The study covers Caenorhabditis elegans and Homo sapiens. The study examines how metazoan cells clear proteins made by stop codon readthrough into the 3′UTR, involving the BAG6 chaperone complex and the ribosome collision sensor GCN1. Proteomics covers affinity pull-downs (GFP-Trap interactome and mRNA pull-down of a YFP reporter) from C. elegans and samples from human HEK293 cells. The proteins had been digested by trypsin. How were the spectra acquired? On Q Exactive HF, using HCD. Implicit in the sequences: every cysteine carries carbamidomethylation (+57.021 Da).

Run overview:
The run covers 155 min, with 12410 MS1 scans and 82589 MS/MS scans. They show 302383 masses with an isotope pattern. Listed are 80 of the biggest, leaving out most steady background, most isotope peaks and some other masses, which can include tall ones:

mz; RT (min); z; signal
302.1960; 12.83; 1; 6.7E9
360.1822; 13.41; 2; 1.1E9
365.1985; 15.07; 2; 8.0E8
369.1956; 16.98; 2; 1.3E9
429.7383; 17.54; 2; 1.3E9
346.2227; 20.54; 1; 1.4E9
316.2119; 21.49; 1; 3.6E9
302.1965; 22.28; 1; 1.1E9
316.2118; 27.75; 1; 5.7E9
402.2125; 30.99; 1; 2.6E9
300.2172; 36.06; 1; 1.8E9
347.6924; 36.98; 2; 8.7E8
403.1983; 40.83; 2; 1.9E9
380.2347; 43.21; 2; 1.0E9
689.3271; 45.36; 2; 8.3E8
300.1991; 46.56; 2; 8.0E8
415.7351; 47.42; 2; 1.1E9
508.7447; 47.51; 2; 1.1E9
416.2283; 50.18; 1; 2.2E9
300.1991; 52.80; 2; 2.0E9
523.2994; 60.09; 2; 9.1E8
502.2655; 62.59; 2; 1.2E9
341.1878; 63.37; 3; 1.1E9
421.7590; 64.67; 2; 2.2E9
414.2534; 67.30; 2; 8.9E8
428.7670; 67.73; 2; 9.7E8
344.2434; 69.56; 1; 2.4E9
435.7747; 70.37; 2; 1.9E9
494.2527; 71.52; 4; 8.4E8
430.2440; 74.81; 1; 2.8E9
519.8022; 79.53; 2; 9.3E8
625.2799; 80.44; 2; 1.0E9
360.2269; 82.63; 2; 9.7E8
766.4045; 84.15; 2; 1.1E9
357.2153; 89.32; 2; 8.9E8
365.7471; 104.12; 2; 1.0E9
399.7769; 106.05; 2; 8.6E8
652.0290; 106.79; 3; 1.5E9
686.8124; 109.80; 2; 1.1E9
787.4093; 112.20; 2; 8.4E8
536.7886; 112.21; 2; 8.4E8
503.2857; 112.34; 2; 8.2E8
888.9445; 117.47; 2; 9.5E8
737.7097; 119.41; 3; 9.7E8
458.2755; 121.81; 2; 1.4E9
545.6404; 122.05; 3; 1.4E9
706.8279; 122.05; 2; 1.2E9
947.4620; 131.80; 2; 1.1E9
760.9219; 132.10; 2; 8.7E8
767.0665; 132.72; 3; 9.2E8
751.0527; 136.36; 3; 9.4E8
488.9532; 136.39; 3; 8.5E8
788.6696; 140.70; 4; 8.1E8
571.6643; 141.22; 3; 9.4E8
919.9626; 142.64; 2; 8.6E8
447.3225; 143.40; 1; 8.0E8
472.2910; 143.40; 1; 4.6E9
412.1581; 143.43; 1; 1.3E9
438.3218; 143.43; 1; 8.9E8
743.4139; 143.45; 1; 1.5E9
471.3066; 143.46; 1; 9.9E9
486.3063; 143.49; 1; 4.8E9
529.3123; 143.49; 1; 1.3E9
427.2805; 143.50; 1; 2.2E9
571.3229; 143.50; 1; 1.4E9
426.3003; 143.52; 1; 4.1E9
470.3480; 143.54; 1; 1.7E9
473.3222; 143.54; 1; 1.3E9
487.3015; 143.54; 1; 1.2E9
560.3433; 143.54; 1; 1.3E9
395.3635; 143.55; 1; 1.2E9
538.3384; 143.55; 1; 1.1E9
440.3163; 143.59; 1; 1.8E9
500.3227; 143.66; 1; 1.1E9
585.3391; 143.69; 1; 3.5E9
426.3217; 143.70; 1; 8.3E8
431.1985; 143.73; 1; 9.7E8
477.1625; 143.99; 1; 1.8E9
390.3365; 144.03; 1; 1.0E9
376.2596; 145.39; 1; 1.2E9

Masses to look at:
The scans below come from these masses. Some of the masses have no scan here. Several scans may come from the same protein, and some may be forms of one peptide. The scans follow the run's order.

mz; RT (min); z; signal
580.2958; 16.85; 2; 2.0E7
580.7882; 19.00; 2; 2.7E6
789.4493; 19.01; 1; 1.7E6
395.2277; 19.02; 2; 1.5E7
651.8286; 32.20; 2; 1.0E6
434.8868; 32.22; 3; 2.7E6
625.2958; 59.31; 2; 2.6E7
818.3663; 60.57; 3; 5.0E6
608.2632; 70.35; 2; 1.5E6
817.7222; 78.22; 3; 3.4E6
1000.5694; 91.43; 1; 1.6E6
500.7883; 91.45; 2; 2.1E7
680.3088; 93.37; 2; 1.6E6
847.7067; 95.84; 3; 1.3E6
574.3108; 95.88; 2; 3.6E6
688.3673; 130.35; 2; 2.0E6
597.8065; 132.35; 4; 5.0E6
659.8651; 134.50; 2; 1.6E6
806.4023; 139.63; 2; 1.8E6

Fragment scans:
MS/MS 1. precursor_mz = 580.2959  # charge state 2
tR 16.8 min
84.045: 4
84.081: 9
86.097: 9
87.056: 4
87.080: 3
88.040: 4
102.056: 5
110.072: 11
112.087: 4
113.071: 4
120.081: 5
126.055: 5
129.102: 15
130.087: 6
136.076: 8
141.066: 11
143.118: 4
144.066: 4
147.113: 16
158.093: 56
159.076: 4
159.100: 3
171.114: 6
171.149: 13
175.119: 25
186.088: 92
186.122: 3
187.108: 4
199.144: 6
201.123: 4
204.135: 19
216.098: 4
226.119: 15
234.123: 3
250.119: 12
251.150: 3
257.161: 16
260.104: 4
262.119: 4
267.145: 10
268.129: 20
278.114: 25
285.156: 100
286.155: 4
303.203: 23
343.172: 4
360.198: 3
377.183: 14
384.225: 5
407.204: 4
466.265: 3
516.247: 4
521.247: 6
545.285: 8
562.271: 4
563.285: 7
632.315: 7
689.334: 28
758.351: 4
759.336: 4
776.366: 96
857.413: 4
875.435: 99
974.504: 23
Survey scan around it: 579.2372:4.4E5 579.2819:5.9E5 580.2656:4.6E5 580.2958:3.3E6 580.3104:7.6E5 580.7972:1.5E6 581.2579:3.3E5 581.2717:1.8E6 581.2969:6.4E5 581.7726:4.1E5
Proposed peptides:
#1 NAVVSGSGQNAR (confidence 0.99)
From: Transthyretin-like family protein (ttr-26, Q9XXR5)
Assigned peaks: 175.119 is y1 +R; 360.198 is y3 +NA; 545.285 is y5 +GQ; 632.315 is y6 +S; 689.334 is y7 +G; 776.366 is y8 +S; 875.435 is y9 +V; 974.504 is y10 +V; 186.088 is b2 +NA; 285.156 is b3 +V; 384.225 is b4 +V; 343.172 is y3-17; 758.351 is y8-18; 759.336 is y8-17; 267.145 is b3-18; 268.129 is b3-17; 87.056 is a1; 158.093 is a2; 257.161 is a3; 143.118 is int(AV-28); 171.114 is int(AV); 171.149 is int(VV-28); 187.108 is int(VS); 199.144 is int(VV); 84.045 is imm Q-17; 112.087 is imm R-17

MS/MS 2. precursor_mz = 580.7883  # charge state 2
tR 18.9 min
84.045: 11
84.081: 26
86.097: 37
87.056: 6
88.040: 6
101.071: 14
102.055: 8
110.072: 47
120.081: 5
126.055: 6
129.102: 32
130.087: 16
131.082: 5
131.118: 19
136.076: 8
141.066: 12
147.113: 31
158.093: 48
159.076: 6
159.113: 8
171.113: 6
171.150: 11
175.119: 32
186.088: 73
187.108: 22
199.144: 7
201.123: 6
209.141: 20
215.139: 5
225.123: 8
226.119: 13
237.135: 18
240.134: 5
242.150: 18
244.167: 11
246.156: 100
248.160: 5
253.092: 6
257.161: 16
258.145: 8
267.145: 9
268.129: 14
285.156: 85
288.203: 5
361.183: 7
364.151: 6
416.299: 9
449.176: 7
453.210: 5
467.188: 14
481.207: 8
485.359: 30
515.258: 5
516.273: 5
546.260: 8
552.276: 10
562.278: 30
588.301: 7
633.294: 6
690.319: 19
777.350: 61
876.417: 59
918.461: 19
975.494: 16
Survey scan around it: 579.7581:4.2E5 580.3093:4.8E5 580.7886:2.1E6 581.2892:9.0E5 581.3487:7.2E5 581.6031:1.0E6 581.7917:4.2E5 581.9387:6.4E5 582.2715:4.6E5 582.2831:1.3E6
Relative to scan 1, this peptide measures about 0.98 Da heavier. Shared peaks include scan 1's b2, b3 and y1. Shifted by that mass: scan 1's y3 to 361.183, y5 to 546.260, y6 to 633.294, y7 to 690.319, y8 to 777.350.
Proposed peptides:
#1 NAVVSGSGQN[Deamidated]AR (confidence 0.99)
From: Transthyretin-like family protein (ttr-26, Q9XXR5)
Assigned peaks: 175.119 is y1 +R; 246.156 is y2 +A; 361.183 is y3 +N[Deamidated]; 546.260 is y5 +GQ; 633.294 is y6 +S; 690.319 is y7 +G; 777.350 is y8 +S; 876.417 is y9 +V; 975.494 is y10 +V; 186.088 is b2 +NA; 285.156 is b3 +V; 515.258 is y11-17^2; 267.145 is b3-18; 268.129 is b3-17; 87.056 is a1; 158.093 is a2; 257.161 is a3; 159.113 is int(VS-28); 171.113 is int(AV); 171.150 is int(VV-28); 187.108 is int(VS); 199.144 is int(VV); 84.045 is imm Q-17; 101.071 is imm Q

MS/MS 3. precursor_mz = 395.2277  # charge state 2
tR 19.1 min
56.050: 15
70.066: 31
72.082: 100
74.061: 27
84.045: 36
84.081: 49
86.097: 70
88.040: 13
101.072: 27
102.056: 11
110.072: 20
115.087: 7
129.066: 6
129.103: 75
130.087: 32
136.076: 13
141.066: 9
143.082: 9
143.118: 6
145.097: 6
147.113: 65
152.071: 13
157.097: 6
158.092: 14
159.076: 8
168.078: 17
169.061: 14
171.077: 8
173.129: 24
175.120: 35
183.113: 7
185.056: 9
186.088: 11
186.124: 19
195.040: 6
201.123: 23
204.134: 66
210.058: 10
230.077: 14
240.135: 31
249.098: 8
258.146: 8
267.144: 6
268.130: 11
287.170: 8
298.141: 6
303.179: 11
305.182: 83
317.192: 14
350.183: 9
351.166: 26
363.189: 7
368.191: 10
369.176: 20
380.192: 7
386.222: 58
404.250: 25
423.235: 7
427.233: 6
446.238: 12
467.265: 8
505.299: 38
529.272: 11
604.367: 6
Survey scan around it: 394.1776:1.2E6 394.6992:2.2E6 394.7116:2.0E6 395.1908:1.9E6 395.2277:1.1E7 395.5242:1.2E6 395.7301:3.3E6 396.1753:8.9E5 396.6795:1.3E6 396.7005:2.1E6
Proposed peptides:
#1 QGVTVTGK (confidence 0.99)
From: Transthyretin-like family protein (ttr-26, Q9XXR5)
Assigned peaks: 147.113 is y1 +K; 204.134 is y2 +G; 305.182 is y3 +T; 404.250 is y4 +V; 505.299 is y5 +T; 604.367 is y6 +V; 186.088 is b2 +QG; 129.103 is y1-18; 130.087 is y1-17; 186.124 is y2-18; 287.170 is y3-18; 168.078 is b2-18; 169.061 is b2-17; 267.144 is b3-18; 268.130 is b3-17; 368.191 is b4-18; 369.176 is b4-17; 467.265 is b5-18; 101.072 is a1; 158.092 is a2; 386.222 is precursor-18^2; 141.066 is int(TG-18); 157.097 is int(GV); 159.076 is int(TG); 173.129 is int(VT-28); 183.113 is int(VT-18); 201.123 is int(VT); 240.135 is int(GVT-18); 258.146 is int(GVT); 72.082 is imm V; 74.061 is imm T; 84.045 is imm Q-17; 84.081 is imm K-17

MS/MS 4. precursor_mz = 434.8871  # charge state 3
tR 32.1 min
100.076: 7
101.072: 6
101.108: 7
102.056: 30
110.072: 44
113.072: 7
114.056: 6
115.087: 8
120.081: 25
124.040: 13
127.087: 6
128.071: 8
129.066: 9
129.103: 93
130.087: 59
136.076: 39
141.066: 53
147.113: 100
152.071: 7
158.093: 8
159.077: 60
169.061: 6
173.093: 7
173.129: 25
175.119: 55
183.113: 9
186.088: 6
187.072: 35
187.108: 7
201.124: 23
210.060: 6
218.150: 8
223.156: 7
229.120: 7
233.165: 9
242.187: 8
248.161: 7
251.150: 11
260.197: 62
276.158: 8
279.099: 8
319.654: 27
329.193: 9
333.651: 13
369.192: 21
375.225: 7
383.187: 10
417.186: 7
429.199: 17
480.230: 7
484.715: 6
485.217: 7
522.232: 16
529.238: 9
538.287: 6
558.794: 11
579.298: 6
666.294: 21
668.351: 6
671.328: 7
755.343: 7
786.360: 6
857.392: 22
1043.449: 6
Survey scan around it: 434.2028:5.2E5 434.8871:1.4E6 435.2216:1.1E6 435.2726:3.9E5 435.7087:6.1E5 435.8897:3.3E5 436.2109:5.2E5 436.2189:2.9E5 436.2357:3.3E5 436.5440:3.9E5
Proposed peptides:
#1 GEADRHVYDLK (confidence 0.99)
From: Nucleolar GTP-binding protein 1 (nog-1, O44411)
Assigned peaks: 147.113 is y1 +K; 260.197 is y2 +L; 375.225 is y3 +D; 538.287 is y4 +Y; 558.794 is y9^2; 187.072 is b2 +GE; 529.238 is b5 +ADR; 666.294 is b6 +H; 333.651 is b6^2; 383.187 is b7^2 +V; 1043.449 is b9 +YD; 522.232 is b9^2; 129.103 is y1-18; 130.087 is y1-17; 242.187 is y2-18; 169.061 is b2-18; 159.077 is a2; 201.124 is int(DL-28); 229.120 is int(DL); 279.099 is int(YD); 480.230 is int(ADRH); 101.108 is imm K; 102.056 is imm E; 110.072 is imm H; 136.076 is imm Y

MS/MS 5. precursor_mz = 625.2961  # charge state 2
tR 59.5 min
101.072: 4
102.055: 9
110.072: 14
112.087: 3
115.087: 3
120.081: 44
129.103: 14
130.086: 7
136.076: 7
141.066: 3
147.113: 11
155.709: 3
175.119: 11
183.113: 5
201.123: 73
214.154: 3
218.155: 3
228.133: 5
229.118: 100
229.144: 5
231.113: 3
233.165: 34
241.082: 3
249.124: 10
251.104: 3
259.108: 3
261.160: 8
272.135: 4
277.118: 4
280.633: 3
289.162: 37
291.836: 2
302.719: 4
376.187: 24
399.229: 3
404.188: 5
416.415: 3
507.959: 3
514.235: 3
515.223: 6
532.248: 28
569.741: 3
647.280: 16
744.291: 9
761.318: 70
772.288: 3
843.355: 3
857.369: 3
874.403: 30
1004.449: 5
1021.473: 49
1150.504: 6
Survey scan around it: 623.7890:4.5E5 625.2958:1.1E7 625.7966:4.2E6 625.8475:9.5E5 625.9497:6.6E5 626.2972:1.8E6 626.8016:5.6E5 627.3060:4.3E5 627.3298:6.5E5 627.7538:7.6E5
Proposed peptides:
#1 VEFINDQN[Deamidated]NR (confidence 0.99)
From: Small ribosomal subunit protein eS28 (rps-28, Q95Y04)
Assigned peaks: 175.119 is y1 +R; 289.162 is y2 +N; 404.188 is y3 +N[Deamidated]; 532.248 is y4 +Q; 647.280 is y5 +D; 761.318 is y6 +N; 874.403 is y7 +I; 1021.473 is y8 +F; 1150.504 is y9 +E; 229.118 is b2 +VE; 376.187 is b3 +F; 272.135 is y2-17; 514.235 is y4-18; 515.223 is y4-17; 744.291 is y6-17; 857.369 is y7-17; 1004.449 is y8-17; 201.123 is a2; 228.133 is int(IN); 233.165 is int(FI-28); 249.124 is int(EF-28); 259.108 is int(EF-18); 261.160 is int(FI); 277.118 is int(EF); 101.072 is imm Q; 102.055 is imm E; 112.087 is imm R-17; 120.081 is imm F

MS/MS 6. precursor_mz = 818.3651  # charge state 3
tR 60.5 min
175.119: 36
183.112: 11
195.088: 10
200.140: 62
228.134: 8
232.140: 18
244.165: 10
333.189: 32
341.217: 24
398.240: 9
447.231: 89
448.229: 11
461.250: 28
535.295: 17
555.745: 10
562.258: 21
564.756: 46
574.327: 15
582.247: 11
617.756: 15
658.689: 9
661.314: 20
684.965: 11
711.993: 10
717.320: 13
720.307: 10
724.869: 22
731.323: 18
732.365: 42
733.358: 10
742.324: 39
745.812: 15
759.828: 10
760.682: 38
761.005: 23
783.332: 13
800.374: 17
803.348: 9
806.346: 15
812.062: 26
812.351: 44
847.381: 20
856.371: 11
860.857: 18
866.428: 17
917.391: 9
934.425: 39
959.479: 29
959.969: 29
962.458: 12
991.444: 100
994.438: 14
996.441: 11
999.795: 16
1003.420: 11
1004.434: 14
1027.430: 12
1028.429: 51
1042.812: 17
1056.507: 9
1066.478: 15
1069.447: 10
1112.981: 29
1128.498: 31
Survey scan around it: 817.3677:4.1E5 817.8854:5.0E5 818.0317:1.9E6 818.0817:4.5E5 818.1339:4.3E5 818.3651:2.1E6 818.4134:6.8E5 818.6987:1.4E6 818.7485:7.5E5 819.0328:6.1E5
Proposed peptides: unassigned

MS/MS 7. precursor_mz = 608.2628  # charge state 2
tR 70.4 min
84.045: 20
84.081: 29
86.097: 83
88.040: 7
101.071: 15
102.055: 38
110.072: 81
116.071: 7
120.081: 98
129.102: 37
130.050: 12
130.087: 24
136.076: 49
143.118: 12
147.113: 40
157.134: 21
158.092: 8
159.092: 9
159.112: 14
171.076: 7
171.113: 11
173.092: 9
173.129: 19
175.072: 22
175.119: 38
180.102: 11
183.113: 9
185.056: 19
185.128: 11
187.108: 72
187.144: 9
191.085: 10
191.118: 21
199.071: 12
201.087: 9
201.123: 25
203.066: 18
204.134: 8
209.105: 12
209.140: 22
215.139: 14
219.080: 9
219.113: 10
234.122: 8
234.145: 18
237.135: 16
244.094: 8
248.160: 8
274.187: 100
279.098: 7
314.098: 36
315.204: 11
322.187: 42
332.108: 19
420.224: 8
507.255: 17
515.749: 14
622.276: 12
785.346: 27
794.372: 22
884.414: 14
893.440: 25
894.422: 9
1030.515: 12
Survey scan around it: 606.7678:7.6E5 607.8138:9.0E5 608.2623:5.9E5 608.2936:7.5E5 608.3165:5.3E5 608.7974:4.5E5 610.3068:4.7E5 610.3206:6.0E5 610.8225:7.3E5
Proposed peptides:
#1 DSEVYDSWSK (confidence 0.99)
From: SET domain-containing protein (CELE_ZK1053.4, O45995)
Assigned peaks: 147.113 is y1 +K; 234.145 is y2 +S; 420.224 is y3 +W; 507.255 is y4 +S; 622.276 is y5 +D; 785.346 is y6 +Y; 884.414 is y7 +V; 203.066 is b2 +DS; 332.108 is b3 +E; 129.102 is y1-18; 130.087 is y1-17; 185.056 is b2-18; 314.098 is b3-18; 88.040 is a1; 175.072 is a2; 84.045 is imm E-18; 84.081 is imm K-17; 102.055 is imm E; 136.076 is imm Y; 159.092 is imm W

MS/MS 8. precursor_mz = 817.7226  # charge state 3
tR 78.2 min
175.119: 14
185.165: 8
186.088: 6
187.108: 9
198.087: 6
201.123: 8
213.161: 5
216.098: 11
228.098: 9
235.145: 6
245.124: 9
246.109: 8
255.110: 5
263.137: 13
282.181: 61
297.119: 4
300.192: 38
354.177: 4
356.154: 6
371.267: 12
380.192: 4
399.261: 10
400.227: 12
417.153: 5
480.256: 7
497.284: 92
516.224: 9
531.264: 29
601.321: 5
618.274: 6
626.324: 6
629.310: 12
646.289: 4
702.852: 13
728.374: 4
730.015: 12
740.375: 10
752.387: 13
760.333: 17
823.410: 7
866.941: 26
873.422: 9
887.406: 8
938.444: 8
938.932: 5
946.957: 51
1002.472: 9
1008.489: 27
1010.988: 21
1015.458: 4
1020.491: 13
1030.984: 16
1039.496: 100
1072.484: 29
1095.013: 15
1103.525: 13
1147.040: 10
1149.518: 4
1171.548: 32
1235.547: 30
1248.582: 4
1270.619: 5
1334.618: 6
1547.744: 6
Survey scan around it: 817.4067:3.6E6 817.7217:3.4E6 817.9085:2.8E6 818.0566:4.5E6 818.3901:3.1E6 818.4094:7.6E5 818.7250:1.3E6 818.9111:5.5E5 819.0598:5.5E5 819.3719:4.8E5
Proposed peptides:
#1 TGSQGQCTQVRVEFINDQNNR (confidence 0.99)
From: Small ribosomal subunit protein eS28 (rps-28, Q95Y04)
Assigned peaks: 175.119 is y1 +R; 531.264 is y4 +QNN; 646.289 is y5 +D; 760.333 is y6 +N; 873.422 is y7 +I; 1020.491 is y8 +F; 1149.518 is y9 +E; 702.852 is y11^2 +RV; 752.387 is y12^2 +V; 866.941 is y14^2 +TQ; 946.957 is y15^2 +C; 1010.988 is y16^2 +Q; 1039.496 is y17^2 +G; 1103.525 is y18^2 +Q; 1147.040 is y19^2 +S; 246.109 is b3 +TGS; 1002.472 is y8-18; 938.444 is y15-17^2; 1030.984 is y17-17^2; 1095.013 is y18-17^2; 228.098 is b3-18; 356.154 is b4-18; 186.088 is int(QG); 198.087 is int(SQ-18); 216.098 is int(SQ)
Probably mixed in: VSLVYGQM[Oxidation]NEPPGAR (2+, m/z 817.41): 187.108 is b2; 300.192 is b3; 399.261 is b4; 497.284 is y5; 626.324 is y6; 887.406 is y8; 1008.489 is b9; 1015.458 is y9; 1072.484 is y10; 1235.547 is y11; 1334.618 is y12

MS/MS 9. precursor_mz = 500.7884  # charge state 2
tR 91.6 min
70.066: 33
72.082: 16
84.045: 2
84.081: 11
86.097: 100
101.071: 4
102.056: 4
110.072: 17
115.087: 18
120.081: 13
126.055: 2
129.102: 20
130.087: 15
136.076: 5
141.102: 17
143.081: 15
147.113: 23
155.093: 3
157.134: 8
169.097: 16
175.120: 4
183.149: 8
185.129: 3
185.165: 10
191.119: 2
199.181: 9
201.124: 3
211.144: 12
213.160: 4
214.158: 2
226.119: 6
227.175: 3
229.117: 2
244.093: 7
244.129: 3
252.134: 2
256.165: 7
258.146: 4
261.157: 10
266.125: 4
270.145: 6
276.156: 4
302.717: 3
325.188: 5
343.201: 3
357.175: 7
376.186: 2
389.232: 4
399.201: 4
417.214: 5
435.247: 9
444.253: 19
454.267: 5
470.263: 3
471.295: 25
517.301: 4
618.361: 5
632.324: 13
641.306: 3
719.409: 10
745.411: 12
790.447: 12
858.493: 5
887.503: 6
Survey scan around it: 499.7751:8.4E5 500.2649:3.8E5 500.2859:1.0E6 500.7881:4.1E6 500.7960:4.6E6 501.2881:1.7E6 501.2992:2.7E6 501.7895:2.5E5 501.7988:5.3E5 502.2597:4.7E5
Proposed peptides:
#1 AALLDQLEK (confidence 0.99)
From: Nucleolar GTP-binding protein 1 (nog-1, O44411)
Assigned peaks: 147.113 is y1 +K; 276.156 is y2 +E; 517.301 is y4 +QL; 632.324 is y5 +D; 745.411 is y6 +L; 858.493 is y7 +L; 143.081 is b2 +AA; 256.165 is b3 +L; 129.102 is y1-18; 130.087 is y1-17; 258.146 is y2-18; 115.087 is a2; 357.175 is int(LDQ); 470.263 is int(LLDQ); 84.045 is imm E-18; 84.081 is imm K-17; 86.097 is imm L/I; 101.071 is imm Q; 102.056 is imm E

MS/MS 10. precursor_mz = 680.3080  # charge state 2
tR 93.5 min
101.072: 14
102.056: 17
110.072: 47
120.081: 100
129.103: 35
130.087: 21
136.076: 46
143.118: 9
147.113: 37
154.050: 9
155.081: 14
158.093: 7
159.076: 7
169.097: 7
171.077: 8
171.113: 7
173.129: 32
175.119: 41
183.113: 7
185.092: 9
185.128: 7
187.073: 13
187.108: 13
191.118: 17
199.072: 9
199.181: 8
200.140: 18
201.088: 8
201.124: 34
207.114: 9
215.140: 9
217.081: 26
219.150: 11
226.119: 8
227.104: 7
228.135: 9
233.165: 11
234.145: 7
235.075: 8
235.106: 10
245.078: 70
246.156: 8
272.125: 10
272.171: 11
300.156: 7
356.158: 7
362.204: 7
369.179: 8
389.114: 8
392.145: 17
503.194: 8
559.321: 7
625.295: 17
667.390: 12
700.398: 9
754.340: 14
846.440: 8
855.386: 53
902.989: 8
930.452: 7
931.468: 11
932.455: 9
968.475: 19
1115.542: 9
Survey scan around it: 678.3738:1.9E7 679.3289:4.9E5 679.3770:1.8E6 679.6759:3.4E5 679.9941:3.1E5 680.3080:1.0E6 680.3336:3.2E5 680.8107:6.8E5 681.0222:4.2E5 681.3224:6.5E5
Proposed peptides:
#1 DEFITEYTGER (confidence 0.99)
From: Histone-lysine N-methyltransferase mes-2 (mes-2, O17514)
Assigned peaks: 175.119 is y1 +R; 625.295 is y5; 754.340 is y6 +E; 855.386 is y7 +T; 968.475 is y8 +I; 1115.542 is y9 +F; 245.078 is b2 +DE; 392.145 is b3 +F; 158.093 is y1-17; 217.081 is a2; 102.056 is imm E; 120.081 is imm F; 136.076 is imm Y

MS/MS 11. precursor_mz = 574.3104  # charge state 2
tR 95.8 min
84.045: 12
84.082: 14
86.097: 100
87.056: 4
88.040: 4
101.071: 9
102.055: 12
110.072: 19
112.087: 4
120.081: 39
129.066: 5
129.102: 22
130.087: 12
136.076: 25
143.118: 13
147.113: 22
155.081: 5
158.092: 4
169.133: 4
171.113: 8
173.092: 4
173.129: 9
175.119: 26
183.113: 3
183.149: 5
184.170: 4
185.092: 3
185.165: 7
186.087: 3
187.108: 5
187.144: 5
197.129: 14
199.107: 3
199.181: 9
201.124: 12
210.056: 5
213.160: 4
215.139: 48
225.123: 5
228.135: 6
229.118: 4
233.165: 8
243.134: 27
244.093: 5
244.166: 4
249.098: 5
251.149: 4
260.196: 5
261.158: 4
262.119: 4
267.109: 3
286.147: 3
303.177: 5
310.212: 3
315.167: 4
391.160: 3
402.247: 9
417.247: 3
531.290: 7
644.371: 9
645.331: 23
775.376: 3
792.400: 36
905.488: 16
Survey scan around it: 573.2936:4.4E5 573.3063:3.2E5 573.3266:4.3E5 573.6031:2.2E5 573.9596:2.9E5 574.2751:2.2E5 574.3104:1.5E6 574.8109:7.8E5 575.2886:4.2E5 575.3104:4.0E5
Proposed peptides:
#1 ELIFNEVQR (confidence 0.99)
From: GLH-binding kinase 1 (kgb-1, O44408)
Assigned peaks: 175.119 is y1 +R; 303.177 is y2 +Q; 402.247 is y3 +V; 531.290 is y4 +E; 645.331 is y5 +N; 792.400 is y6 +F; 905.488 is y7 +I; 243.134 is b2 +EL; 158.092 is y1-17; 286.147 is y2-17; 775.376 is y6-17; 225.123 is b2-18; 102.055 is a1; 215.139 is a2; 201.124 is int(EV-28); 228.135 is int(VQ); 229.118 is int(EV); 233.165 is int(IF-28); 244.093 is int(NE); 261.158 is int(IF); 262.119 is int(FN); 391.160 is int(FNE); 84.045 is imm E-18; 86.097 is imm L/I; 87.056 is imm N; 101.071 is imm Q; 112.087 is imm R-17; 120.081 is imm F

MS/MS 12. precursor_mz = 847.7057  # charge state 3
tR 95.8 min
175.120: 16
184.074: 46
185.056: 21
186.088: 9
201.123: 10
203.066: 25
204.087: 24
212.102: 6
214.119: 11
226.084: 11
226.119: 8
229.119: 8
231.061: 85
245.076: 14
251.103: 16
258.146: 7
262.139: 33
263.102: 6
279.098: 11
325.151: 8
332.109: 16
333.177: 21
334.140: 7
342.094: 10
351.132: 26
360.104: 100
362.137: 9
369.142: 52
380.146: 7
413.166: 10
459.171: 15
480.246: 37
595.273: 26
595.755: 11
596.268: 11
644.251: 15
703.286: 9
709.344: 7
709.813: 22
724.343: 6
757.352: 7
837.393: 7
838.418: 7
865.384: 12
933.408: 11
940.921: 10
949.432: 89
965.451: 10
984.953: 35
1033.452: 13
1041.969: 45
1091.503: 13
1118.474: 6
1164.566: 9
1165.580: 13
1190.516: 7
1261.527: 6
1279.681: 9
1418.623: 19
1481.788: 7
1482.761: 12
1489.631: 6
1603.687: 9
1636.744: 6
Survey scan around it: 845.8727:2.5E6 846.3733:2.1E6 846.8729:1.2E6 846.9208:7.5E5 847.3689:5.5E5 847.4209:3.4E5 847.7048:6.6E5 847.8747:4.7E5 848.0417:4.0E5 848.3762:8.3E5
Proposed peptides:
#1 DDEVNAPASENRYDQEIDFADK (confidence 0.99)
From: GLH-binding kinase 1 (kgb-1, O44408)
Assigned peaks: 262.139 is y2 +DK; 333.177 is y3 +A; 480.246 is y4 +F; 595.273 is y5 +D; 837.393 is y7 +EI; 965.451 is y8 +Q; 757.352 is y12^2; 865.384 is y14^2 +SE; 949.432 is y16^2 +PA; 984.953 is y17^2 +A; 1041.969 is y18^2 +N; 1091.503 is y19^2 +V; 231.061 is b2 +DD; 360.104 is b3 +E; 459.171 is b4 +V; 644.251 is b6 +NA; 940.921 is y16-17^2; 1033.452 is y18-17^2; 342.094 is b3-18; 203.066 is a2; 332.109 is a3; 186.088 is int(NA); 201.123 is int(EV-28); 214.119 is int(VN); 229.119 is int(EV); 245.076 is int(DE); 251.103 is int(YD-28); 263.102 is int(DF); 279.098 is int(YD); 334.140 is int(DFA)

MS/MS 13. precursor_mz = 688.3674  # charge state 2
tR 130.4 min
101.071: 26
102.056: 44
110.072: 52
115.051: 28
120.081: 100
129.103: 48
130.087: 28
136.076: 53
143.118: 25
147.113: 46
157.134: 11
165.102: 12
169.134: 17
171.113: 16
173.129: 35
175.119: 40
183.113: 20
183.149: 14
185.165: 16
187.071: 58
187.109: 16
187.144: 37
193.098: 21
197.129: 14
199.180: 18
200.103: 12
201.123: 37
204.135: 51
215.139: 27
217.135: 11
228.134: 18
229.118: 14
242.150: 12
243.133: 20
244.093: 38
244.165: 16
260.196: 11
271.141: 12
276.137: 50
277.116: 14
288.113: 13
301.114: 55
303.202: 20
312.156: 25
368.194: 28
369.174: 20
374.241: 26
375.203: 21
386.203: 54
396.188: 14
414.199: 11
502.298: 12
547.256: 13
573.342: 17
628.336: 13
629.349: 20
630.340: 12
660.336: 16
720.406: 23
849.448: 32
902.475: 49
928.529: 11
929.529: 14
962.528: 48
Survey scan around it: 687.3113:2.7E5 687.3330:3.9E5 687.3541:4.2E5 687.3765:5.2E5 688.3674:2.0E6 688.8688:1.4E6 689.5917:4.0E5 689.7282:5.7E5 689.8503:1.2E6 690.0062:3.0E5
Proposed peptides:
#1 GGEGIIEFAQAVGK (confidence 0.99)
From: Uncharacterized protein C34C12.7 (C34C12.7, Q09271)
Assigned peaks: 147.113 is y1 +K; 204.135 is y2 +G; 303.202 is y3 +V; 374.241 is y4 +A; 502.298 is y5 +Q; 573.342 is y6 +A; 720.406 is y7 +F; 849.448 is y8 +E; 962.528 is y9 +I; 115.051 is b2 +GG; 244.093 is b3 +E; 301.114 is b4 +G; 414.199 is b5 +I; 129.103 is y1-18; 130.087 is y1-17; 187.109 is y2-17; 396.188 is b5-18; 386.203 is a5; 228.134 is int(AVG); 271.141 is int(AQA); 101.071 is imm Q; 102.056 is imm E; 120.081 is imm F

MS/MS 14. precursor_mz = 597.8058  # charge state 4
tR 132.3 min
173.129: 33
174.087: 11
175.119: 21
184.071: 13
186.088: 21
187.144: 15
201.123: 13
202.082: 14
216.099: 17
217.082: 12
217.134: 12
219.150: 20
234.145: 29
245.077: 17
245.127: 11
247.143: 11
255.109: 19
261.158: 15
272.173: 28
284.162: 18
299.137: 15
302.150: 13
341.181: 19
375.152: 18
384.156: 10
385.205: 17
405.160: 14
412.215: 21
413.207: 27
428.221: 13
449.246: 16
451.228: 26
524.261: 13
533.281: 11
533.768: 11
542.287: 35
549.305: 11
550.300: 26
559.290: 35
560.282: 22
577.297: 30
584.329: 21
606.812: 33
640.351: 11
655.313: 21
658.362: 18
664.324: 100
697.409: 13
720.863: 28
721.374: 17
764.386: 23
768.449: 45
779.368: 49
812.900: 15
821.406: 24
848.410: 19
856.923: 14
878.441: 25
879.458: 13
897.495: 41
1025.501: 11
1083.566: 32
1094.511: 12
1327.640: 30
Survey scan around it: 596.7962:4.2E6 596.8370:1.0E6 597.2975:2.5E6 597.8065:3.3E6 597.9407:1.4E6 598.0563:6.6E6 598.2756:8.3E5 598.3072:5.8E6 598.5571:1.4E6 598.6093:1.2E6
Proposed peptides:
#1 QSTLFVANSIDEWEAIRGHSK (confidence 0.99)
From: C-type lectin domain-containing protein 88 (clec-88, Q86NG3)
Assigned peaks: 234.145 is y2 +SK; 428.221 is y4 +GH; 584.329 is y5 +R; 697.409 is y6 +I; 768.449 is y7 +A; 897.495 is y8 +E; 449.246 is y8^2; 1083.566 is y9 +W; 542.287 is y9^2; 606.812 is y10^2 +E; 1327.640 is y11 +D; 664.324 is y11^2; 720.863 is y12^2 +I; 764.386 is y13^2 +S; 821.406 is y14^2 +N; 856.923 is y15^2 +A; 216.099 is b2 +QS; 577.297 is b5 +TLF; 533.281 is y9-18^2; 533.768 is y9-17^2; 655.313 is y11-18^2; 812.900 is y14-17^2; 848.410 is y15-17^2; 299.137 is b3-18; 412.215 is b4-18; 413.207 is b4-17; 559.290 is b5-18; 560.282 is b5-17; 658.362 is b6-18; 549.305 is a5; 173.129 is int(SI-28); 174.087 is int(NS-28); 184.071 is int(NS-18); 186.088 is int(AN); 201.123 is int(SI); 202.082 is int(NS); 217.082 is int(DE-28); 219.150 is int(FV-28); 245.077 is int(DE); 247.143 is int(FV); 261.158 is int(LF)
Probably mixed in: AM[Oxidation]SIM[Oxidation]NSFVNDVFER (3+, m/z 597.94): 175.119 is y1; 451.228 is y3; 550.300 is y4; 779.368 is y6; 878.441 is y7; 1025.501 is y8

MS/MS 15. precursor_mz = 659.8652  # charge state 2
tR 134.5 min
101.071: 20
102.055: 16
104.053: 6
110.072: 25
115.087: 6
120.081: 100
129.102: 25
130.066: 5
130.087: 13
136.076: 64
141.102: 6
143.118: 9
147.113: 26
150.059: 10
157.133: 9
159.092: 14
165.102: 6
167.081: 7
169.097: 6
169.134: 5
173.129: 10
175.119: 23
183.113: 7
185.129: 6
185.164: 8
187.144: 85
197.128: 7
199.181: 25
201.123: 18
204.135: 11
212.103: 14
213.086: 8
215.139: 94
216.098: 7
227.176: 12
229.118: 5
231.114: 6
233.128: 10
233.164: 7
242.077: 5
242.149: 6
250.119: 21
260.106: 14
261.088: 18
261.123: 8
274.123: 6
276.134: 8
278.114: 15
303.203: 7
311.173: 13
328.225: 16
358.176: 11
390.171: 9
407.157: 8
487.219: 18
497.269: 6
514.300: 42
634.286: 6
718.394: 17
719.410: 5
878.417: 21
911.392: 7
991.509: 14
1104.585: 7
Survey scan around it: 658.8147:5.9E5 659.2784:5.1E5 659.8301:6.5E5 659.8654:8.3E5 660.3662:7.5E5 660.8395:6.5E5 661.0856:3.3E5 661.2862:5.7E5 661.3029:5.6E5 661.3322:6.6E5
Proposed peptides:
#1 TLILCGFPNVGK (confidence 0.99)
From: Nucleolar GTP-binding protein 1 (nog-1, O44411)
Assigned peaks: 147.113 is y1 +K; 204.135 is y2 +G; 303.203 is y3 +V; 514.300 is y5 +PN; 718.394 is y7 +GF; 878.417 is y8 +C; 991.509 is y9 +L; 1104.585 is y10 +I; 215.139 is b2 +TL; 328.225 is b3 +I; 129.102 is y1-18; 130.087 is y1-17; 497.269 is y5-17; 197.128 is b2-18; 187.144 is a2; 199.181 is int(LI-28); 212.103 is int(PN); 227.176 is int(LI); 274.123 is int(LC); 311.173 is int(PNV); 120.081 is imm F

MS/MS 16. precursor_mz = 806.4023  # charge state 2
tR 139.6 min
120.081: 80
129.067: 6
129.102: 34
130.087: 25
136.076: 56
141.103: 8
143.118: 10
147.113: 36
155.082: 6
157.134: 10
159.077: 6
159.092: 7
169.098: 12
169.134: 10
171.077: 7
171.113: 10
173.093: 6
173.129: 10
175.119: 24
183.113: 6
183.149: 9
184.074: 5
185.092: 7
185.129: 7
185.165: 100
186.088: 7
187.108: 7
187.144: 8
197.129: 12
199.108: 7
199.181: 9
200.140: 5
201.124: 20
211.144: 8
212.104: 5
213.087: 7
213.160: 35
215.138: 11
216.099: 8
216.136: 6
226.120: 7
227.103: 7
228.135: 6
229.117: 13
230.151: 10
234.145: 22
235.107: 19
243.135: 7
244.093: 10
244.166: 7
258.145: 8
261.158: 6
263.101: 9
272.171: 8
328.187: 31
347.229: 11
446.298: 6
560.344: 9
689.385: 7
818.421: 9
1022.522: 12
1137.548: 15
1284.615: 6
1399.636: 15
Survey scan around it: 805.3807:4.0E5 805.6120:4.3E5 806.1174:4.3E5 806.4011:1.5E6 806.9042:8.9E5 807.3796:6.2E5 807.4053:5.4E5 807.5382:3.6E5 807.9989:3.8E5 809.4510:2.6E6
Proposed peptides:
#1 VIDFDGFEENVISK (confidence 0.99)
From: Uncharacterized protein C34C12.7 (C34C12.7, Q09271)
Assigned peaks: 147.113 is y1 +K; 234.145 is y2 +S; 347.229 is y3 +I; 446.298 is y4 +V; 560.344 is y5 +N; 689.385 is y6 +E; 818.421 is y7 +E; 1022.522 is y9 +GF; 1137.548 is y10 +D; 1284.615 is y11 +F; 1399.636 is y12 +D; 213.160 is b2 +VI; 328.187 is b3 +D; 129.102 is y1-18; 130.087 is y1-17; 216.136 is y2-18; 185.165 is a2; 173.129 is int(IS-28); 183.113 is int(IS-18); 201.124 is int(IS); 216.099 is int(EN-28); 229.117 is int(ID); 235.107 is int(DF-28); 244.093 is int(EN); 263.101 is int(DF); 120.081 is imm F

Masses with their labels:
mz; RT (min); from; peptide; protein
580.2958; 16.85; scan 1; NAVVSGSGQNAR; ttr-26
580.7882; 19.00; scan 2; NAVVSGSGQN[Deamidated]AR; ttr-26
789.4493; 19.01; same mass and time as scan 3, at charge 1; QGVTVTGK; ttr-26
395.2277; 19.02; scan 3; QGVTVTGK; ttr-26
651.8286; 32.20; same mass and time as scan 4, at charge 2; GEADRHVYDLK; nog-1
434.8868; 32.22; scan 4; GEADRHVYDLK; nog-1
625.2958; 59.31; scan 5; VEFINDQN[Deamidated]NR; rps-28
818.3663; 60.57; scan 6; unknown; -
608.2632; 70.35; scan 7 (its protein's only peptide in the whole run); DSEVYDSWSK; SET domain-containing protein (O45995) (rests on one peptide)
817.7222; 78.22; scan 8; TGSQGQCTQVRVEFINDQNNR; rps-28
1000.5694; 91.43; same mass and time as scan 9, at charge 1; AALLDQLEK; nog-1
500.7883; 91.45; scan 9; AALLDQLEK; nog-1
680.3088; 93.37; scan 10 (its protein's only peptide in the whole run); DEFITEYTGER; mes-2 (rests on one peptide)
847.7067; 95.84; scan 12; DDEVNAPASENRYDQEIDFADK; kgb-1
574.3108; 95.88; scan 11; ELIFNEVQR; kgb-1
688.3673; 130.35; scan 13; GGEGIIEFAQAVGK; C34C12.7
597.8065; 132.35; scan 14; QSTLFVANSIDEWEAIRGHSK; clec-88
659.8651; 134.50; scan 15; TLILCGFPNVGK; nog-1
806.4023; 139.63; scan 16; VIDFDGFEENVISK; C34C12.7

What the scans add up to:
- Scans 1, 2 and 3: 2 peptides of Transthyretin-like family protein (ttr-26, Q9XXR5). These scans cover residues 28-35 and 111-122 of its 144 residues.
- Scans 4, 9 and 15: 3 peptides of Nucleolar GTP-binding protein 1 (nog-1, O44411). These scans cover residues 171-182, 305-313 and 654-664 of its 681 residues.
- Scans 5 and 8: 2 peptides of Small ribosomal subunit protein eS28 (rps-28, Q95Y04). These scans cover residues 16-36 of its 65 residues.
- Scans 11 and 12: 2 peptides of GLH-binding kinase 1 (kgb-1, O44408). These scans cover residues 344-365 and 372-380 of its 390 residues.
- Scans 13 and 16: 2 peptides of Uncharacterized protein C34C12.7 (C34C12.7, Q09271). These scans cover residues 142-155 and 217-230 of its 284 residues.